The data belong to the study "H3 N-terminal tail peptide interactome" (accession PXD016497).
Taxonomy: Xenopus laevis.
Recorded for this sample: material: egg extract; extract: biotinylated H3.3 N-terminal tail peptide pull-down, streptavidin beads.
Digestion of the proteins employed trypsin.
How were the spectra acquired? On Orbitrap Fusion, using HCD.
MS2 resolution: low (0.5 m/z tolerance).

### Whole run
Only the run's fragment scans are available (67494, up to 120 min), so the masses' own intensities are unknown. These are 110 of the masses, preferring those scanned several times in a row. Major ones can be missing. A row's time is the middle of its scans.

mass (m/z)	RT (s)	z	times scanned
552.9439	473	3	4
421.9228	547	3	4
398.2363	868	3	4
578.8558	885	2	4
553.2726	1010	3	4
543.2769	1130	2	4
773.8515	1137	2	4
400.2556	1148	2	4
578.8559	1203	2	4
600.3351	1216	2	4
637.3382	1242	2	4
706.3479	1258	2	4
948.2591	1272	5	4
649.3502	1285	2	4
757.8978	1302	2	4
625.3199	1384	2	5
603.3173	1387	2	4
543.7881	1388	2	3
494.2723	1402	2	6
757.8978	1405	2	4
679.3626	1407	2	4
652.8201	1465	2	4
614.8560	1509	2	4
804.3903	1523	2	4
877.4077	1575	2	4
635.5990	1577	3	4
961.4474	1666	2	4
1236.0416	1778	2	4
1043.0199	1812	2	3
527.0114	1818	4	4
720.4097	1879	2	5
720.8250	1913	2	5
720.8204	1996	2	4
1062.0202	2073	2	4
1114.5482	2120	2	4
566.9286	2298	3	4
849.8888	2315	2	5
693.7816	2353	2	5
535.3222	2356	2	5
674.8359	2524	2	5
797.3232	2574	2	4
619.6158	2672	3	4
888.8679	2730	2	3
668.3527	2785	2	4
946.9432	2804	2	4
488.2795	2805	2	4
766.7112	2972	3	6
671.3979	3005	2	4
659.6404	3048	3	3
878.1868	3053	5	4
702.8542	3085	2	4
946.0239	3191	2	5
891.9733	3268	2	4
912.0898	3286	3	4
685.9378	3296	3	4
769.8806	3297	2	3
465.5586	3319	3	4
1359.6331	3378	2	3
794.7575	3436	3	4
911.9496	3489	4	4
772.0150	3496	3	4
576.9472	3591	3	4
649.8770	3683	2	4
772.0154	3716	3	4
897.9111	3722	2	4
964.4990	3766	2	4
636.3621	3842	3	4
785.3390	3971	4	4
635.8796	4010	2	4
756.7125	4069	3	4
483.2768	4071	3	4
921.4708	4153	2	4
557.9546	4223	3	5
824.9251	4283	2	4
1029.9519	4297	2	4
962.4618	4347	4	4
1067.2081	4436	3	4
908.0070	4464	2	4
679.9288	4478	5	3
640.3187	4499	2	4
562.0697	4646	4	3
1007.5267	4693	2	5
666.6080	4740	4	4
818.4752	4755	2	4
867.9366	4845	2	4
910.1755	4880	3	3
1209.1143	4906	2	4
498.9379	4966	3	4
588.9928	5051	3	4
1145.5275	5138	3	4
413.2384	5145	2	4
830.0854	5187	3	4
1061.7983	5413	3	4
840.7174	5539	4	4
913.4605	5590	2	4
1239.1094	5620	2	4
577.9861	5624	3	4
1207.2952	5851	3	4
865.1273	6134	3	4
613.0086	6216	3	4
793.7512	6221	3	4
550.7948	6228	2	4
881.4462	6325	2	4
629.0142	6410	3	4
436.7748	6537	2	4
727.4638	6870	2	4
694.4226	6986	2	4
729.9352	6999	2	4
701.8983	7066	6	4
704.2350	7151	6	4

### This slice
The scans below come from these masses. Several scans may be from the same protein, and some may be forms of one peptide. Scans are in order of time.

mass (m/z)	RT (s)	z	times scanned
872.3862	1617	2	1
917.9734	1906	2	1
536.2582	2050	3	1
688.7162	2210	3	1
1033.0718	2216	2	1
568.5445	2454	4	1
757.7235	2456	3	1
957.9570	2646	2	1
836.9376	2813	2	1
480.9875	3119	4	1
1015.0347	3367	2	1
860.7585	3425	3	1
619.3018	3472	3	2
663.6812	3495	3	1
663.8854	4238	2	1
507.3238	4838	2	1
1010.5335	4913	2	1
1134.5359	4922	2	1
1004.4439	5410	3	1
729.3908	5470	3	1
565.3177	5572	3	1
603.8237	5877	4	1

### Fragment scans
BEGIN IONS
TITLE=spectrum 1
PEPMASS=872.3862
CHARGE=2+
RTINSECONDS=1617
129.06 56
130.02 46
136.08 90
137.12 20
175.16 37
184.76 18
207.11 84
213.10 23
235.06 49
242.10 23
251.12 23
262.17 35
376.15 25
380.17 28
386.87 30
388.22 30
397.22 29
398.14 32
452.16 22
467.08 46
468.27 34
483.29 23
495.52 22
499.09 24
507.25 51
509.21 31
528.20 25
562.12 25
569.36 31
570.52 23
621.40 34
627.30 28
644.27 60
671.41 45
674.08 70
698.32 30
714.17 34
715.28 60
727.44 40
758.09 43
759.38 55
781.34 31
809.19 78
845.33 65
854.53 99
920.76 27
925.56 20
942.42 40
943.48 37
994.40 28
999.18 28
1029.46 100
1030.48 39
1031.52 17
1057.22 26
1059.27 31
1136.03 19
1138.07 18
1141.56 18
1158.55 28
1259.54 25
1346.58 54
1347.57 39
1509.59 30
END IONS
What it could be: {"SFYSTESVQAHMNDK": "99%"}
Protein: Cytoplasmic 60S subunit biogenesis factor ZNF622 (znf622.S, Q7ZYA1)
Marked peaks: y2 = 262.17 | y3 = 376.15 | y4 = 507.25 | y5 = 644.27 | y8 = 942.42 | y9 = 1029.46 | y10 = 1158.55 | y11 = 1259.54 | y12 = 1346.58 | y12^2 = 674.08 | y13 = 1509.59 | b2 = 235.06 | b3 = 398.14 | y1-H2O = 129.06 | y5-NH3 = 627.30 | y10-NH3 = 1141.56 | b3-H2O = 380.17 | b4-H2O = 467.08 | a2 = 207.11 | y6 or b6 = 715.28 | Y immonium = 136.08 | y9+i = 1030.48 | y12+i = 1347.57

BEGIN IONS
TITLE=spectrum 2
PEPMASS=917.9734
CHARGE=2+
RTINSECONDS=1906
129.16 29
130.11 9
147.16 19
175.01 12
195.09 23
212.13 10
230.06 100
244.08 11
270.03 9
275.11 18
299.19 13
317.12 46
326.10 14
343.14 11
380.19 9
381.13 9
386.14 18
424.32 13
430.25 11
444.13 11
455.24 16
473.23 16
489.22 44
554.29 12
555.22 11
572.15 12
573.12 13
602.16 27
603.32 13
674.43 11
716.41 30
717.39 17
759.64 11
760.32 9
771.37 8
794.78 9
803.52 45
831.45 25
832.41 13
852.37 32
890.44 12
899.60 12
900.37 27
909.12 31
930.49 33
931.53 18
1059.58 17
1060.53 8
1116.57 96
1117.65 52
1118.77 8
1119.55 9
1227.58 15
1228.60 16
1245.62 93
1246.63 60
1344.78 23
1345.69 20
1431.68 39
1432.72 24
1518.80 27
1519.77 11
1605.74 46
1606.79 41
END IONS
What it could be: {"TQSSSVEGEVDLNTLKK": "99%"}
Protein: DNA replication licensing factor mcm5-A (mcm5-a, P55862) (or a close relative)
Marked peaks: y1 = 147.16 | y2 = 275.11 | y4 = 489.22 | y5 = 603.32 | y6 = 716.41 | y7 = 831.45 | y8 = 930.49 | y9 = 1059.58 | y10 = 1116.57 | y11 = 1245.62 | y12 = 1344.78 | y13 = 1431.68 | y14 = 1518.80 | y14^2 = 760.32 | y15 = 1605.74 | y15^2 = 803.52 | b2 = 230.06 | b3 = 317.12 | b11 = 1119.55 | y11-H2O = 1227.58 | y11-NH3 = 1228.60 | b2-H2O = 212.13 | b3-H2O = 299.19 | b4-H2O = 386.14 | b5-H2O = 473.23 | b6-H2O = 572.15 | b6-NH3 = 573.12 | precursor-H2O^2 = 909.12 | y6+i = 717.39 | y7+i = 832.41 | y8+i = 931.53 | y9+i = 1060.53 | y10+i = 1117.65 | y11+i = 1246.63 | y12+i = 1345.69 | y13+i = 1432.72 | y14+i = 1519.77 | y15+i = 1606.79

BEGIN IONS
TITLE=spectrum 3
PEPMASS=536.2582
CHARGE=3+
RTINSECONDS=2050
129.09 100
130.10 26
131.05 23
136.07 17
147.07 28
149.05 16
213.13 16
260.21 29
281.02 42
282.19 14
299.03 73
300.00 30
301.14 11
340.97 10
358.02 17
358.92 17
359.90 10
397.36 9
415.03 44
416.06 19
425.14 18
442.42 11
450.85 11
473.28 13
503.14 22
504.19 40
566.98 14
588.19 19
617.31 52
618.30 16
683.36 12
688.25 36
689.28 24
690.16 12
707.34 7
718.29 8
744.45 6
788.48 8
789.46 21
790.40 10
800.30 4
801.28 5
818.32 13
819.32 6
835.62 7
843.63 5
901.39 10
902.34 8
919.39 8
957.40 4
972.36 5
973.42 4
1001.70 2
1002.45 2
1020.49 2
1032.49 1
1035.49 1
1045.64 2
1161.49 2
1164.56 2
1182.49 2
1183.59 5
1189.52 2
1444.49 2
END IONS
What it could be: {"SAEHYTETALDEIK": "99%"}
Protein: non-specific serine/threonine protein kinase (srpk1.S, A0A8J1MBC9)
Marked peaks: y1 = 147.07 | y2 = 260.21 | y4 = 504.19 | y5 = 617.31 | y6 = 688.25 | y7 = 789.46 | y10 = 1182.49 | b4 = 425.14 | b4^2 = 213.13 | b5 = 588.19 | b7 = 818.32 | b8 = 919.39 | y1-H2O = 129.09 | y8-H2O^2 = 450.85 | b7-H2O = 800.30 | b9-H2O = 972.36 | y8-NH3 or b8-H2O = 901.39 | Y immonium = 136.07 | y5+i = 618.30 | y7+i = 790.40 | b7+i = 819.32

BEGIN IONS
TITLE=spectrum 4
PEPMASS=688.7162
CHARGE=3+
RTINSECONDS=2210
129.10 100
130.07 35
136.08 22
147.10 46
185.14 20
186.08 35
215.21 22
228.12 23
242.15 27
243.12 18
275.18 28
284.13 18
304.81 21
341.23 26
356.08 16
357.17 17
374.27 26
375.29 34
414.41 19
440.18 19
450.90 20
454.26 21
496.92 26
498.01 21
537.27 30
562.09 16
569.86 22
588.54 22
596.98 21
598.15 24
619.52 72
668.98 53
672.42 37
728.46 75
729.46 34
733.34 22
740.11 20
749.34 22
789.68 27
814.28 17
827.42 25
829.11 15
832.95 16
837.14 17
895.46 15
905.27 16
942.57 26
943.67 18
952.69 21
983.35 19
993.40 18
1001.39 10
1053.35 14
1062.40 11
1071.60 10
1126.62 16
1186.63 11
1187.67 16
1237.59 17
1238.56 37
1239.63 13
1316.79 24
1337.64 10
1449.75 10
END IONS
What it could be: {"VGKDHVLEDEDVIQIVKK": "99%"}
Protein: Developmentally-regulated GTP-binding protein 1 (drg1, P43690)
Marked peaks: y1 = 147.10 | y2 = 275.18 | y3 = 374.27 | y6 = 728.46 | y7 = 827.42 | y7^2 = 414.41 | y8 = 942.57 | y9 = 1071.60 | y10 = 1186.63 | y14^2 = 832.95 | y17^2 = 983.35 | b5 = 537.27 | b7 = 749.34 | b7^2 = 375.29 | b9 = 993.40 | b10^2 = 562.09 | b11 = 1237.59 | b11^2 = 619.52 | b12^2 = 668.98 | b13 = 1449.75 | b14^2 = 789.68 | b16^2 = 895.46 | b15-H2O^2 = 837.14 | a2 or y1-H2O = 129.10 | y6+i = 729.46 | y8+i = 943.67

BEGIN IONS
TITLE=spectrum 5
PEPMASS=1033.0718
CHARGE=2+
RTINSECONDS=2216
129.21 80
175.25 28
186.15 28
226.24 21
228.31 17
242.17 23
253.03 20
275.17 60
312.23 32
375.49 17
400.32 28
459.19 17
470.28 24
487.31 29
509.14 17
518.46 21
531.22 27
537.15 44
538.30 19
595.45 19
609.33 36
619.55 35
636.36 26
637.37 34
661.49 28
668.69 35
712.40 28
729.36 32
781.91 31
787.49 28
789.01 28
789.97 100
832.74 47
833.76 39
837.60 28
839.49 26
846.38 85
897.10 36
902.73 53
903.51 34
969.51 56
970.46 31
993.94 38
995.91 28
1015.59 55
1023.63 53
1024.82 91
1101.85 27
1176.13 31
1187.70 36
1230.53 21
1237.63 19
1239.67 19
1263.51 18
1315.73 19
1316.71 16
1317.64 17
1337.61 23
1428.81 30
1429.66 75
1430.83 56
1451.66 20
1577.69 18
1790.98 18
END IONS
What it could be: {"VGKDHVLEDEDVIQ[Deamidated]IVKK": "45%", "VGKDHVLEDEDVIQIVKK via the M+1 peak": "45%"}
A deamidated peptide is hard to tell from a heavier isotope of the unmodified one.
Protein: Developmentally-regulated GTP-binding protein 1 (drg1, P43690)
Marked peaks (best match): y2 = 275.17 | y4 = 487.31 | y6 = 729.36 | y10 = 1187.70 | y12 = 1429.66 | b4 = 400.32 | b5 = 537.15 | b6 = 636.36 | b11 = 1237.63 | b12^2 = 668.69 | b14^2 = 789.97 | b15^2 = 846.38 | b16 = 1790.98 | y4-NH3 = 470.28 | y6-NH3 = 712.40 | a5 = 509.14 | a2 or y1-H2O = 129.21 | precursor-H2O^2 = 1023.63 | precursor-NH3^2 = 1024.82 | b5+i = 538.30 | y12+i = 1430.83

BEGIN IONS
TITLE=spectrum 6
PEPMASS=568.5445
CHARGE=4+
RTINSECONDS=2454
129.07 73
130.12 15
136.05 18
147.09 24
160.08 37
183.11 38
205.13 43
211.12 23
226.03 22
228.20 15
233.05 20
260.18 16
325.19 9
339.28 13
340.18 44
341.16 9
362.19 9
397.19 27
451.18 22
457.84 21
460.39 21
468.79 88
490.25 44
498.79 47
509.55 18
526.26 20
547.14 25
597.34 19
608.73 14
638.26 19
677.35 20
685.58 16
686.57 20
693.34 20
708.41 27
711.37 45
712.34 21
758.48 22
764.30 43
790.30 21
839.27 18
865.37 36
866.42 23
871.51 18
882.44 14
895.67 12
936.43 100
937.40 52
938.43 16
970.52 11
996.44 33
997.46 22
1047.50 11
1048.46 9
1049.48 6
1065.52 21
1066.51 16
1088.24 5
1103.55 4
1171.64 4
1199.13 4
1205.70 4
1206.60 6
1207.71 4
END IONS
What it could be: {"MTANTHLLNPLEPQNAEHLK": "99%"}
Protein: non-specific serine/threonine protein kinase (srpk1.S, A0A8J1MBC9)
Marked peaks: y1 = 147.09 | y2 = 260.18 | y3 = 397.19 | y4 = 526.26 | y5 = 597.34 | y6 = 711.37 | y7 = 839.27 | y8 = 936.43 | y8^2 = 468.79 | y9 = 1065.52 | b2 = 233.05 | b8 = 882.44 | b9 = 996.44 | b9^2 = 498.79 | b10^2 = 547.14 | b11 = 1206.60 | y1-H2O = 129.07 | y6-H2O = 693.34 | y9-H2O = 1047.50 | b8-NH3 = 865.37 | a2 = 205.13 | y11^2 or b6-H2O = 638.26 | y6+i = 712.34 | b8-NH3+i = 866.42 | y8+i = 937.40 | b9+i = 997.46 | y9+i = 1066.51 | b11+i = 1207.71

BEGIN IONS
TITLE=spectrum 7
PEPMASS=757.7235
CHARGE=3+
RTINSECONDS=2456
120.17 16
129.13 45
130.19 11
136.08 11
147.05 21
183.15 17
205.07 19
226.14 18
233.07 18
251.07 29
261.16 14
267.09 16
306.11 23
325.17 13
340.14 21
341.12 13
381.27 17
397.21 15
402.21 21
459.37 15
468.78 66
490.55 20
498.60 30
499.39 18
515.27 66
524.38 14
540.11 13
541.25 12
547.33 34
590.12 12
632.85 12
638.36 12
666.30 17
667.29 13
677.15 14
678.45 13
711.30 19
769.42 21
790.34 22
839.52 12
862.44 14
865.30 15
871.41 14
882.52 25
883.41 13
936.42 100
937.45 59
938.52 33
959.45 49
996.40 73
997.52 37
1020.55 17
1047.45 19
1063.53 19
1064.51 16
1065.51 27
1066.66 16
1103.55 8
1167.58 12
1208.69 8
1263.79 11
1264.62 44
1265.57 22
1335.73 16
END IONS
Same neutral mass as scan 6, at another charge and at about the same time. Recurring here: that scan's b10^2, y1, y3, y6, y7, y8, y8^2 and y9.
What it could be: {"MTANTHLLNPLEPQNAEHLK": "99%"}
Protein: non-specific serine/threonine protein kinase (srpk1.S, A0A8J1MBC9)
Marked peaks: y1 = 147.05 | y3 = 397.21 | y6 = 711.30 | y7 = 839.52 | y8 = 936.42 | y8^2 = 468.78 | y9 = 1065.51 | y10^2 = 590.12 | y11^2 = 638.36 | b2 = 233.07 | b7 = 769.42 | b8 = 882.52 | b9 = 996.40 | b10^2 = 547.33 | b12 = 1335.73 | y1-H2O = 129.13 | y9-H2O = 1047.45 | a2 = 205.07 | b8+i = 883.41 | y8+i = 937.45 | b9+i = 997.52 | y9+i = 1066.66

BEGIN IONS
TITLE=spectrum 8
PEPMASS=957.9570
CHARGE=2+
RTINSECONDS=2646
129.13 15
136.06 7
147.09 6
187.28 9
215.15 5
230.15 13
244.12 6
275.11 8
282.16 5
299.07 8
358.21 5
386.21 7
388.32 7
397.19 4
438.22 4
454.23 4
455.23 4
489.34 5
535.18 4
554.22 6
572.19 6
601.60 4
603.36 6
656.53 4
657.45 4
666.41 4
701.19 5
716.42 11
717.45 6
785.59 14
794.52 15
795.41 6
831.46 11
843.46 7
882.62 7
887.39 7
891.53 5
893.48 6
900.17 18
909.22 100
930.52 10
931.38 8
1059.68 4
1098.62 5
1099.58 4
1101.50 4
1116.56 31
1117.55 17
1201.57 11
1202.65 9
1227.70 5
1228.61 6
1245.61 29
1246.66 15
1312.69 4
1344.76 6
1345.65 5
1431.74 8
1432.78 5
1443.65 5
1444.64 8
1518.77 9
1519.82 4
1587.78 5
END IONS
Compared with scan 2, the neutral mass is about 79.97 Da heavier. The peaks in common include that scan's y7, y8, y9, y10, y11, y12, y13 and y14. Shifted by that mass, divided by the ion's charge: that scan's b3 to 397.19, y15^2 to 843.46.
What it could be: {"TQS[Phospho]SSVEGEVDLNTLKK": "95%"}
Protein: DNA replication licensing factor mcm5-A (mcm5-a, P55862) (or a close relative)
Marked peaks: y1 = 147.09 | y2 = 275.11 | y3 = 388.32 | y4 = 489.34 | y5 = 603.36 | y6 = 716.42 | y7 = 831.46 | y8 = 930.52 | y9 = 1059.68 | y10 = 1116.56 | y11 = 1245.61 | y12 = 1344.76 | y13 = 1431.74 | y14 = 1518.77 | y15^2 = 843.46 | b2 = 230.15 | b3 = 397.19 | y1-H2O = 129.13 | y10-H2O = 1098.62 | y11-H2O = 1227.70 | y11-NH3 = 1228.61 | y15-H3PO4 = 1587.78 | y15-H3PO4^2 = 794.52 | b3-H3PO4 = 299.07 | b4-H3PO4 = 386.21 | b5-NH3 = 554.22 | b6-H3PO4 = 572.19 | b7-H3PO4 = 701.19 | b9-H3PO4 = 887.39 | b11-H3PO4 = 1101.50 | precursor-H3PO4^2 = 909.22 | y6+i = 717.45 | y10+i = 1117.55 | y11+i = 1246.66 | y12+i = 1345.65 | y13+i = 1432.78 | y14+i = 1519.82

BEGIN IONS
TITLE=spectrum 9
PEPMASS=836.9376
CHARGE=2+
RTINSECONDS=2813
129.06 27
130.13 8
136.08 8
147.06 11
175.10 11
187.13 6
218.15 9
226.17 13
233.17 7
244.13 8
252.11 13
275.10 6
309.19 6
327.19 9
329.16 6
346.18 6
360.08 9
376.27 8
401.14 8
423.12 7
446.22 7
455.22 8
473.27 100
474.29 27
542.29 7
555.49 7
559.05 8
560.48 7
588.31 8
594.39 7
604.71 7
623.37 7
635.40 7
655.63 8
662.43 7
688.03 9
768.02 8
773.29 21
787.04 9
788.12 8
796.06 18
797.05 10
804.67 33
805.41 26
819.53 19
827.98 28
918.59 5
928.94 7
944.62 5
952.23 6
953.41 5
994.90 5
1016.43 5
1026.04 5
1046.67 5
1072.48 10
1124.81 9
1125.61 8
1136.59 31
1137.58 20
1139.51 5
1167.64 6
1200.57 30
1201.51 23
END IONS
What it could be: {"RGDVNLLM[Oxidation]LGDPGTAK": "99%"}
Protein: DNA replication licensing factor mcm5-A (mcm5-a, P55862) (or a close relative)
Marked peaks: y1 = 147.06 | y2 = 218.15 | y4 = 376.27 | y5 = 473.27 | y6 = 588.31 | y12^2 = 623.37 | b3 = 329.16 | b5 = 542.29 | b11 = 1200.57 | y5-H2O = 455.22 | a1 or y1-H2O = 129.06 | precursor-H2O^2 = 827.98 | y5+i = 474.29 | b11+i = 1201.51

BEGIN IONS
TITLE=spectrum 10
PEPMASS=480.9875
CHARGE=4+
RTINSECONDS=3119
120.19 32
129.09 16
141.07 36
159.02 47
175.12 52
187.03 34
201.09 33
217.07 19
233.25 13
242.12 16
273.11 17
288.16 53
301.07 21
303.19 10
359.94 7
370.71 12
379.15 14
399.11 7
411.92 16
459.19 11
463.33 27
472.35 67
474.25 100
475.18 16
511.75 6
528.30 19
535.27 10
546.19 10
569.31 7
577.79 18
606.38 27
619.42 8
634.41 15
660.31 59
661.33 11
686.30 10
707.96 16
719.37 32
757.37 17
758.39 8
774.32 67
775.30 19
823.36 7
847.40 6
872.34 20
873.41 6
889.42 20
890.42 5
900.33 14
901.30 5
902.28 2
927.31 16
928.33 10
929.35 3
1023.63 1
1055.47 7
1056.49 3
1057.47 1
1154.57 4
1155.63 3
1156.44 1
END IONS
What it could be: {"FDMIFIVKDEHNEQR": "99%"}
Protein: DNA replication licensing factor mcm5-A (mcm5-a, P55862) (or a close relative)
Marked peaks: y1 = 175.12 | y2 = 303.19 | y4 = 546.19 | y7 = 927.31 | y8 = 1055.47 | y9 = 1154.57 | y9^2 = 577.79 | y10^2 = 634.41 | y11^2 = 707.96 | y11^3 = 472.35 | y8^2 or y4-H2O = 528.30 | F immonium = 120.19 | y7+i = 928.33 | y8+i = 1056.49 | y9+i = 1155.63

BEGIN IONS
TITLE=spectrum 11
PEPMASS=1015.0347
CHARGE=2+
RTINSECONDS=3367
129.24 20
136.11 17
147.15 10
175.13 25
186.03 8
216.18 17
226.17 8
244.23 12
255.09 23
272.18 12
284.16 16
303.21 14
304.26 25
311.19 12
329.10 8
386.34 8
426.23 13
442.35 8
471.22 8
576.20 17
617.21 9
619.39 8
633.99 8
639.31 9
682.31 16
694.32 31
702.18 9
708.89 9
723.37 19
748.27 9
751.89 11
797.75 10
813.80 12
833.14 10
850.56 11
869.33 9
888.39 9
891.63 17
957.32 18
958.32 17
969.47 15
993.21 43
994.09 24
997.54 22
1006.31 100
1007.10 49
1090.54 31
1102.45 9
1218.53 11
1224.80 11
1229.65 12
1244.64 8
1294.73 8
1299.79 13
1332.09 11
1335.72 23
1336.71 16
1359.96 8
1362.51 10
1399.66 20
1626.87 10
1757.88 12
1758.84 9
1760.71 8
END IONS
What it could be: {"NTIGNIAVRPGLEGYAMPR": "99%"}
Protein: DNA replication licensing factor mcm5-A (mcm5-a, P55862) (or a close relative)
Marked peaks: y1 = 175.13 | y2 = 272.18 | y6 = 694.32 | y10 = 1090.54 | y13^2 = 708.89 | b2 = 216.18 | b3 = 329.10 | b4 = 386.34 | b13 = 1335.72 | b16 = 1626.87 | b17 = 1757.88 | y2-NH3 = 255.09 | y5-H2O = 619.39 | y11-NH3 = 1229.65 | y13-NH3 = 1399.66 | b3-H2O = 311.19 | precursor-H2O^2 = 1006.31 | Y immonium = 136.11 | b13+i = 1336.71 | b17+i = 1758.84

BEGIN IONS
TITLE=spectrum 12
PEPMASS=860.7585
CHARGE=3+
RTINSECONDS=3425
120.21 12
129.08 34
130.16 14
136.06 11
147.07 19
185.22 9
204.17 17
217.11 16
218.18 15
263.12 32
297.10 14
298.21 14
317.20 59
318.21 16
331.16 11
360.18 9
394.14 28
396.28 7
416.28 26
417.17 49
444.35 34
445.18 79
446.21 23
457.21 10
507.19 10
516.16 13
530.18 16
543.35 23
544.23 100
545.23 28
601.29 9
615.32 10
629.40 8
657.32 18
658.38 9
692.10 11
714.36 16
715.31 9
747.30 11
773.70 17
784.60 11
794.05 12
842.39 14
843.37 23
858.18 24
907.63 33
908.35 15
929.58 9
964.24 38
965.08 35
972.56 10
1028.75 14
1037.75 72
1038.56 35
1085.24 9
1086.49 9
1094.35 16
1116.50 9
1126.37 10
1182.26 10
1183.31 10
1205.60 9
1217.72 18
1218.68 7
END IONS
Relative to scan 10, the neutral mass is about 659.33 Da heavier. Shifted by that mass, divided by the ion's charge: scan 10's y4 to 1205.60 (y10 here), y9^2 to 907.63 (y15^2 here), y10^2 to 964.24 (y16^2 here), y11^2 to 1037.75 (y17^2 here).
What it could be: {"FDMIFIVKDEHNEQRDMTLAK": "99%"}
Protein: DNA replication licensing factor mcm5-A (mcm5-a, P55862) (or a close relative)
Marked peaks: y1 = 147.07 | y3 = 331.16 | y10 = 1205.60 | y13^2 = 794.05 | y14^2 = 858.18 | y15^2 = 907.63 | y16^2 = 964.24 | y17^2 = 1037.75 | y18^2 = 1094.35 | y19^3 = 773.70 | b2 = 263.12 | b3 = 394.14 | b4 = 507.19 | b19^2 = 1182.26 | y1-H2O = 129.08 | y18-H2O^2 = 1085.24 | b18-H2O^2 = 1116.50

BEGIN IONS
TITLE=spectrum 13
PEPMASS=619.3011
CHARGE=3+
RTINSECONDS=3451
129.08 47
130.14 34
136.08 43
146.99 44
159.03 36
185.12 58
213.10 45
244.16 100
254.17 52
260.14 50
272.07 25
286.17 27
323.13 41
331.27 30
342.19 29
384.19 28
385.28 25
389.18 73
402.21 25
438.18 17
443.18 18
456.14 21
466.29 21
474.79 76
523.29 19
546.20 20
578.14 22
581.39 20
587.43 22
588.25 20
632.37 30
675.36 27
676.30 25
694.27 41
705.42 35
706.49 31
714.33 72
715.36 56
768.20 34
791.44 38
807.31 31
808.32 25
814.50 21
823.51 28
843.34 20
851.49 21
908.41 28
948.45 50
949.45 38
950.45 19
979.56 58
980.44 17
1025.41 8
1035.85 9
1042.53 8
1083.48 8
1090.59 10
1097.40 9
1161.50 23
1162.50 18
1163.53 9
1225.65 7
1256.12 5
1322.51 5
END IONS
What it could be: {"KDASSSPASTASSGSSTSLK": "30%", "none of these": "70%"}
Protein: Groucho/TLE N-terminal Q-rich domain-containing protein (XELAEV_18006924mg, A0A974E0K2), if the peptide is right
Marked peaks: y1 = 146.99 | y2 = 260.14 | y11 = 1025.41 | y18^2 = 807.31 | b2 = 244.16 | b4 = 402.21 | b12 = 1090.59 | b12^2 = 546.20 | y1-H2O = 129.08 | y15-H2O^2 = 675.36 | b4-H2O or y8^2 = 384.19

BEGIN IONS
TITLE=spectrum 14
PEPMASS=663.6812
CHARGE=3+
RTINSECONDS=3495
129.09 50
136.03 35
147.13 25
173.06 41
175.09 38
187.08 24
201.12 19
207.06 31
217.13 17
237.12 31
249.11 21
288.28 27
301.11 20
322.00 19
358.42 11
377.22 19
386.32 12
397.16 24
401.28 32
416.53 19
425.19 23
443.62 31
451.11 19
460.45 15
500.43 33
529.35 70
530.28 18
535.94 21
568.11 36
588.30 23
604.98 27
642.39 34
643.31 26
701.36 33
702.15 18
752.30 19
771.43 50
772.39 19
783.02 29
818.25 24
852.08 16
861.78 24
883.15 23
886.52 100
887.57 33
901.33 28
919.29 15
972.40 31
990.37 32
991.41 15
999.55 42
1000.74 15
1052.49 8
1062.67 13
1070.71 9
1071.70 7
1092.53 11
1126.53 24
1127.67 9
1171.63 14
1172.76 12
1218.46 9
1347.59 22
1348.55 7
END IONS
Relative to scan 3, this peptide measures about 382.27 Da heavier. The peaks in common include that scan's b4, b5, b7 and b8. Moved by the same mass: scan 3's y1 to 529.35 (y4 here), y2 to 642.39 (y5 here), y4 to 886.52 (y7 here), y5 to 999.55 (y8 here), y6 to 1070.71 (y9 here).
What it could be: {"SAEHYTETALDEIKLLR": "99%"}
Protein: non-specific serine/threonine protein kinase (srpk1.S, A0A8J1MBC9)
Marked peaks: y1 = 175.09 | y2 = 288.28 | y3 = 401.28 | y3^2 = 201.12 | y4 = 529.35 | y5 = 642.39 | y5^2 = 322.00 | y6 = 771.43 | y6^2 = 386.32 | y7 = 886.52 | y8 = 999.55 | y8^2 = 500.43 | y9 = 1070.71 | y9^2 = 535.94 | y10 = 1171.63 | y12^2 = 701.36 | y13^2 = 783.02 | b4 = 425.19 | b5 = 588.30 | b7 = 818.25 | b8 = 919.29 | b8^2 = 460.45 | b9 = 990.37 | b11 = 1218.46 | b12 = 1347.59 | y9-H2O = 1052.49 | b8-H2O = 901.33 | b9-H2O = 972.40 | a4 = 397.16 | y14^3 or b15^3 = 568.11 | Y immonium = 136.03 | y4+i = 530.28 | y6+i = 772.39 | y7+i = 887.57 | b9+i = 991.41 | y8+i = 1000.74 | y9+i = 1071.70 | y10+i = 1172.76 | b12+i = 1348.55

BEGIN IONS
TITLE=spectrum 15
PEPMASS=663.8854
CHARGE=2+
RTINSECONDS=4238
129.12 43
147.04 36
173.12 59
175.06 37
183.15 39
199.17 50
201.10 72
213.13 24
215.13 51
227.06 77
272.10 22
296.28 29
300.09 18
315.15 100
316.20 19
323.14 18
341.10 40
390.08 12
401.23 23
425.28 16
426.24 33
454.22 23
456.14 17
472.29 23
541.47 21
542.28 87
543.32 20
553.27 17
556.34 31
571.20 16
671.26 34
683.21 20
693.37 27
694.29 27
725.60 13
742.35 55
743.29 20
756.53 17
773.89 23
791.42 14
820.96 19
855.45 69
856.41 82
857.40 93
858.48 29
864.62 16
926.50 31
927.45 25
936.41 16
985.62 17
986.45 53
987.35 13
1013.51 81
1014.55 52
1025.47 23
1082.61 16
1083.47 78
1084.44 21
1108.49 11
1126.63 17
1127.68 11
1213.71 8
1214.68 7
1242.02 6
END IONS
What it could be: {"LSISALADLQPAK": "99%"}
Protein: Alpha-1,3-glucosyltransferase (XELAEV_18016359mg, A0A974DJP1)
Marked peaks: y1 = 147.04 | y3 = 315.15 | y5 = 556.34 | y6 = 671.26 | y7 = 742.35 | y8 = 855.45 | y9 = 926.50 | y10 = 1013.51 | y11 = 1126.63 | y12 = 1213.71 | b2 = 201.10 | b4 = 401.23 | b5 = 472.29 | y1-H2O = 129.12 | y4-H2O = 425.28 | b2-H2O = 183.15 | b3-H2O = 296.28 | b5-H2O = 454.22 | a2 = 173.12 | y7+i = 743.29 | y10+i = 1014.55 | y11+i = 1127.68 | y12+i = 1214.68

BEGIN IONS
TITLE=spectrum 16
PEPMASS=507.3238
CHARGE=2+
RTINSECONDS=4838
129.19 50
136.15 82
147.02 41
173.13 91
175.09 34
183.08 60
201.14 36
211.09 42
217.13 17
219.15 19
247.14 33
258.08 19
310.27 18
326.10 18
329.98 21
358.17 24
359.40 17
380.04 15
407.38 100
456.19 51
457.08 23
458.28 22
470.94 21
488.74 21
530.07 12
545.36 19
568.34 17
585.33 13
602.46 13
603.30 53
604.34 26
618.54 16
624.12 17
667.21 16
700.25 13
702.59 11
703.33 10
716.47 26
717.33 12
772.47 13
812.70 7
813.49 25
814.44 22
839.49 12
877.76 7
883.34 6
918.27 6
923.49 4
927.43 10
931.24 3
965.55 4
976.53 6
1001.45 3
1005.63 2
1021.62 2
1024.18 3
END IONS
What it could be: {"SLPLFPLVK": "95%"}
Protein: Insulin-degrading enzyme (ide.S, A0A1L8FEF1)
Marked peaks: y1 = 147.02 | y4 = 456.19 | y5 = 603.30 | y6 = 716.47 | y7 = 813.49 | y7^2 = 407.38 | b2 = 201.14 | y5-H2O = 585.33 | b2-H2O = 183.08 | a2 = 173.13 | a8 = 839.49 | y5+i = 604.34 | y6+i = 717.33

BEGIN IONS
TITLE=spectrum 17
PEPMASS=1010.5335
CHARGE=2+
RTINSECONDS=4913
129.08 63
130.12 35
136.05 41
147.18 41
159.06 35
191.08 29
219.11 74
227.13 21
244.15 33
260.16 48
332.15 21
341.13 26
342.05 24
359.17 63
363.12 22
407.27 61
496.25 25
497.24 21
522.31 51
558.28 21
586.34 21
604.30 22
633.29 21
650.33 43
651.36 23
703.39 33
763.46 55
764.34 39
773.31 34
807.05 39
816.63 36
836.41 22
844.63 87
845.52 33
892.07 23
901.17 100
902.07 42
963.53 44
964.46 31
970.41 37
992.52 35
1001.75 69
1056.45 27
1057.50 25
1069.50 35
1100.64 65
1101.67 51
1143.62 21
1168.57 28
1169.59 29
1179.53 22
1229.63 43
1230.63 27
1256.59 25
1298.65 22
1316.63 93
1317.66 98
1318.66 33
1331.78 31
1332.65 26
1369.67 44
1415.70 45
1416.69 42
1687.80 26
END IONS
What it could be: {"FAIGSQVSEHSIIQDFLK via the M+1 peak": "99%"}
Protein: DNA replication licensing factor mcm5-A (mcm5-a, P55862) (or a close relative)
Marked peaks: y1 = 147.18 | y2 = 260.16 | y3 = 407.27 | y4 = 522.31 | y5 = 650.33 | y6 = 763.46 | y8 = 963.53 | y9 = 1100.64 | y10 = 1229.63 | y11 = 1316.63 | y12 = 1415.70 | y15 = 1687.80 | y15^2 = 844.63 | y16^2 = 901.17 | b2 = 219.11 | b3 = 332.15 | b6 = 604.30 | b7 = 703.39 | b10 = 1056.45 | b11 = 1143.62 | b12 = 1256.59 | b13 = 1369.67 | y1-H2O = 129.08 | y5-NH3 = 633.29 | y11-H2O = 1298.65 | y16-H2O^2 = 892.07 | b6-H2O = 586.34 | b8-NH3 = 773.31 | a2 = 191.08 | b15^2 or y14-H2O^2 = 807.05 | y5+i = 651.36 | y8+i = 964.46 | y9+i = 1101.67 | y10+i = 1230.63 | y12+i = 1416.69

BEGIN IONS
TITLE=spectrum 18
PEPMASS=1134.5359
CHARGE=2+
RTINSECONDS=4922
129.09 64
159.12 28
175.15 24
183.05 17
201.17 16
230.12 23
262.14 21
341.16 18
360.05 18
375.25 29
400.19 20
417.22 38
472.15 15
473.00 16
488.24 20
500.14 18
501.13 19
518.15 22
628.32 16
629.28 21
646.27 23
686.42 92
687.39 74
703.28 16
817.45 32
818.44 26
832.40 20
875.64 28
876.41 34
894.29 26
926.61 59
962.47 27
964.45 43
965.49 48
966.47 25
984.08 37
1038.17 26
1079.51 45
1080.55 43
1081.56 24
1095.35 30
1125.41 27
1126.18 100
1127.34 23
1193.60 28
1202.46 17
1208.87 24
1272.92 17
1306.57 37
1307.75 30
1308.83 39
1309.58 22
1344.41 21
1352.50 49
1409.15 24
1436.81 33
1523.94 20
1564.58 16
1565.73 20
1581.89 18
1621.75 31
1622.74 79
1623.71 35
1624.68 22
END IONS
What it could be: {"WDDTKGEENIDFMPTILSR via the M+1 peak": "50%", "WDDTKGEEN[Deamidated]IDFMPTILSR": "50%"}
A deamidated peptide is hard to tell from a heavier isotope of the unmodified one.
Protein: DNA replication licensing factor mcm5-A (mcm5-a, P55862) (or a close relative)
Marked peaks (best match): y1 = 175.15 | y2 = 262.14 | y3 = 375.25 | y4 = 488.24 | y6 = 686.42 | y7 = 817.45 | y8 = 964.45 | y9 = 1079.51 | y11 = 1306.57 | y14 = 1621.75 | y15^2 = 875.64 | b3 = 417.22 | b4 = 518.15 | b5 = 646.27 | b6 = 703.28 | b7 = 832.40 | b4-H2O = 500.14 | b4-NH3 = 501.13 | b5-H2O = 628.32 | b5-NH3 = 629.28 | b13-NH3 = 1564.58 | y11+i = 1307.75

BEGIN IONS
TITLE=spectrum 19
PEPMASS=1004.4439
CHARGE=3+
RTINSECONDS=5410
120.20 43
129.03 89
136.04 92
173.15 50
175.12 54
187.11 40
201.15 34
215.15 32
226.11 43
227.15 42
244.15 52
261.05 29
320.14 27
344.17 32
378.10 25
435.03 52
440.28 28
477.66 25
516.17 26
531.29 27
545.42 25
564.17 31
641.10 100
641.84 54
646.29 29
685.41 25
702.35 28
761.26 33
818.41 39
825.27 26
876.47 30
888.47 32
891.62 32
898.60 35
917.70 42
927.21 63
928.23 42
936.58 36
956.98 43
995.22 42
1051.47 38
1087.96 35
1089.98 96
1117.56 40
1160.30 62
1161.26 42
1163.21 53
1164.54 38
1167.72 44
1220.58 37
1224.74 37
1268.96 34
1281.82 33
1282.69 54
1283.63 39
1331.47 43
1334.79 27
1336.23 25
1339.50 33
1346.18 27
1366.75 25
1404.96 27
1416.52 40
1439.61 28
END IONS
What it could be: {"[Acetyl]-SGFDDLGVYYSDSFGGEQQVGDDGQAKK": "99%"}
Protein: DNA replication licensing factor mcm5-A (mcm5-a, P55862)
Marked peaks: y5 = 531.29 | y6 = 646.29 | y7 = 761.26 | y8 = 818.41 | y9 = 917.70 | y14 = 1416.52 | y18^2 = 927.21 | y20^2 = 1089.98 | y23^2 = 1224.74 | y25^2 = 1339.50 | b2 = 187.11 | b5 = 564.17 | y1-H2O = 129.03 | y15-H2O^3 = 516.17 | y26-NH3^2 = 1404.96 | F immonium = 120.20 | Y immonium = 136.04

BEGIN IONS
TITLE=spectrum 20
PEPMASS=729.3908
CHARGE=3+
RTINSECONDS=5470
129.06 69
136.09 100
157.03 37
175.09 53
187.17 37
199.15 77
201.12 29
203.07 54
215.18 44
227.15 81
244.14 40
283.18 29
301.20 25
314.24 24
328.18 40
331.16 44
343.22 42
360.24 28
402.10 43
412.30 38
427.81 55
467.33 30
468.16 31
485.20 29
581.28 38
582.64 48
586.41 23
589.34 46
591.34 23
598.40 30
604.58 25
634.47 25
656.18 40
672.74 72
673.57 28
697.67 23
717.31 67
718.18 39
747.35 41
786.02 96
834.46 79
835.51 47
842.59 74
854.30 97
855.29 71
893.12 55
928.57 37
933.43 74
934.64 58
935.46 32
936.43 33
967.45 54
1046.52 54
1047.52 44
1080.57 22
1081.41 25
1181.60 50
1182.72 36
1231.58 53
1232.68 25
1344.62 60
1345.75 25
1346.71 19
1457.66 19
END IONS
What it could be: {"SDQATLLLYTLLHQNSNVR": "99%"}
Protein: Dymeclin (dym, Q6DCP6)
Marked peaks: y1 = 175.09 | y5 = 589.34 | y6 = 717.31 | y7 = 854.30 | y7^2 = 427.81 | y8 = 967.45 | y9 = 1080.57 | y10 = 1181.60 | y10^2 = 591.34 | y11 = 1344.62 | y11^2 = 672.74 | y12 = 1457.66 | y13^2 = 786.02 | y14^2 = 842.59 | y15^2 = 893.12 | y16^2 = 928.57 | b2 = 203.07 | b3 = 331.16 | b4 = 402.10 | y1-H2O = 157.03 | b5-H2O = 485.20 | Y immonium = 136.09 | y6+i = 718.18 | y10+i = 1182.72 | y11+i = 1345.75

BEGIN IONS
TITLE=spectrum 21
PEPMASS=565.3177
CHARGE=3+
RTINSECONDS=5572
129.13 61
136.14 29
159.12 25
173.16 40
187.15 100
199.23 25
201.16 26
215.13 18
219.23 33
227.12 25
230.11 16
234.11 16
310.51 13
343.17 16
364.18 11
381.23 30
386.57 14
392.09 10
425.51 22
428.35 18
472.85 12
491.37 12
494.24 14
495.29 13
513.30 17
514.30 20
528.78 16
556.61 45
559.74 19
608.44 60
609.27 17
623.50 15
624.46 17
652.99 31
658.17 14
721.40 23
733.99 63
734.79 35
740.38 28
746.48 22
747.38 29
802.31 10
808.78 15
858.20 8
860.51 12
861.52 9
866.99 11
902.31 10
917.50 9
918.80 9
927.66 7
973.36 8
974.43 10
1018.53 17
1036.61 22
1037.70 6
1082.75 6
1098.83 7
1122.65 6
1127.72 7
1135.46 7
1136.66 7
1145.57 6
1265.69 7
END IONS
What it could be: {"TITDKVSDLIGGLFSK": "99%"}
Protein: Mitochondrial import inner membrane translocase subunit TIM44 (timm44.S, A0A8J0TRA3)
Marked peaks: y2 = 234.11 | y3 = 381.23 | y4 = 494.24 | y6 = 608.44 | y7 = 721.40 | y10 = 1036.61 | y14^2 = 740.38 | b2 = 215.13 | b8 = 860.51 | y1-H2O = 129.13 | y3-NH3 = 364.18 | y10-H2O = 1018.53 | y12-H2O^2 = 623.50 | a2 = 187.15 | y6+i = 609.27 | y10+i = 1037.70

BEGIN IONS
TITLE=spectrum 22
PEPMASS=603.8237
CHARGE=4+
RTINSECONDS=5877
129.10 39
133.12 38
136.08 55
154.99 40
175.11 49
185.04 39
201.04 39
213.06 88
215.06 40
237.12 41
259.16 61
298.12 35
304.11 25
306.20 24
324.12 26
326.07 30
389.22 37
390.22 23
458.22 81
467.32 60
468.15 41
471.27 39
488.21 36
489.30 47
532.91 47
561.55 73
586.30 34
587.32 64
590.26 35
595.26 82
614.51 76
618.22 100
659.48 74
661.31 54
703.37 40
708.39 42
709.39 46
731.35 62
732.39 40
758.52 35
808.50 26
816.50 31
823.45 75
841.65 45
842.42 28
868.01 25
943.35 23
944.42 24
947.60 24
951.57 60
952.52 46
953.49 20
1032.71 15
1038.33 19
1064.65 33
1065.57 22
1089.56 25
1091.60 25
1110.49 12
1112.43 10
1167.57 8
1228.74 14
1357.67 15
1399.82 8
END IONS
What it could be: {"VHSFFIPDIEYLQDLHGLIR": "99%"}
Protein: Cytoplasmic 60S subunit biogenesis factor ZNF622 (znf622.S, Q7ZYA1)
Marked peaks: y1 = 175.11 | y4 = 458.22 | y5 = 595.26 | y5^2 = 298.12 | y6 = 708.39 | y7 = 823.45 | y8 = 951.57 | y9 = 1064.65 | y9^2 = 532.91 | y10^2 = 614.51 | y14^2 = 841.65 | y14^3 = 561.55 | b2 = 237.12 | b3 = 324.12 | b4 = 471.27 | b5 = 618.22 | b8 = 943.35 | b3-H2O = 306.20 | b10-H2O = 1167.57 | b19-H2O^2 = 1110.49 | b6 or b12^2 = 731.35 | Y immonium = 136.08 | y8+i = 952.52 | y9+i = 1065.57

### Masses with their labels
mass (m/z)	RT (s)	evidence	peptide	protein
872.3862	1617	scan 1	SFYSTESVQAHMNDK	znf622.S
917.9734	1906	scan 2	TQSSSVEGEVDLNTLKK	mcm5-a (or a close relative)
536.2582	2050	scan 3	SAEHYTETALDEIK	srpk1.S
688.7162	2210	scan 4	VGKDHVLEDEDVIQIVKK	drg1
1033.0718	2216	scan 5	VGKDHVLEDEDVIQ[Deamidated]IVKK (uncertain)	drg1
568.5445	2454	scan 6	MTANTHLLNPLEPQNAEHLK	srpk1.S
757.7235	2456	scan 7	MTANTHLLNPLEPQNAEHLK	srpk1.S
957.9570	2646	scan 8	TQS[Phospho]SSVEGEVDLNTLKK	mcm5-a (or a close relative)
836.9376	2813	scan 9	RGDVNLLM[Oxidation]LGDPGTAK	mcm5-a (or a close relative)
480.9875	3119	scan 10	FDMIFIVKDEHNEQR	mcm5-a (or a close relative)
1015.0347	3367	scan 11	NTIGNIAVRPGLEGYAMPR	mcm5-a (or a close relative)
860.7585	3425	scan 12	FDMIFIVKDEHNEQRDMTLAK	mcm5-a (or a close relative)
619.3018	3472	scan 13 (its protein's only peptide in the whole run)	KDASSSPASTASSGSSTSLK (only a guess)	Groucho/TLE N-terminal Q-rich domain-containing protein (A0A974E0K2), if the peptide is right (rests on one peptide)
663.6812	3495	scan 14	SAEHYTETALDEIKLLR	srpk1.S
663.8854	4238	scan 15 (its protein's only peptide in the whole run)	LSISALADLQPAK	Alpha-1,3-glucosyltransferase (A0A974DJP1) (rests on one peptide)
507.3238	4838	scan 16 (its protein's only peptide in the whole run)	SLPLFPLVK	ide.S (rests on one peptide)
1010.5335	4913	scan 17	FAIGSQVSEHSIIQDFLK via the M+1 peak	mcm5-a (or a close relative)
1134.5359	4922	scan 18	WDDTKGEENIDFMPTILSR via the M+1 peak (uncertain)	mcm5-a (or a close relative)
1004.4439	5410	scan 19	[Acetyl]-SGFDDLGVYYSDSFGGEQQVGDDGQAKK	mcm5-a
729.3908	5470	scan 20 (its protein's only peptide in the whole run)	SDQATLLLYTLLHQNSNVR	dym (rests on one peptide)
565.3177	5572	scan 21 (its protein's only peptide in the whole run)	TITDKVSDLIGGLFSK	timm44.S (rests on one peptide)
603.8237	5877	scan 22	VHSFFIPDIEYLQDLHGLIR	znf622.S

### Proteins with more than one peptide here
- Scans 1 and 22: 2 peptides of Cytoplasmic 60S subunit biogenesis factor ZNF622 (znf622.S, Q7ZYA1). These scans cover residues 268-287 and 308-322 of its 471 residues.
- Scans 2, 8, 9, 10, 11, 12, 17, 18 and 19: 8 peptides of DNA replication licensing factor mcm5-A (mcm5-a, P55862). These scans cover residues 2-29, 178-196, 373-388, 496-535, 546-562 and 684-701 of its 735 residues. 7 of the peptides could also come from a close relative.
- Scans 3, 6, 7 and 14: 3 peptides of non-specific serine/threonine protein kinase (srpk1.S, A0A8J1MBC9). These scans cover residues 119-135 and 435-454 of its 618 residues.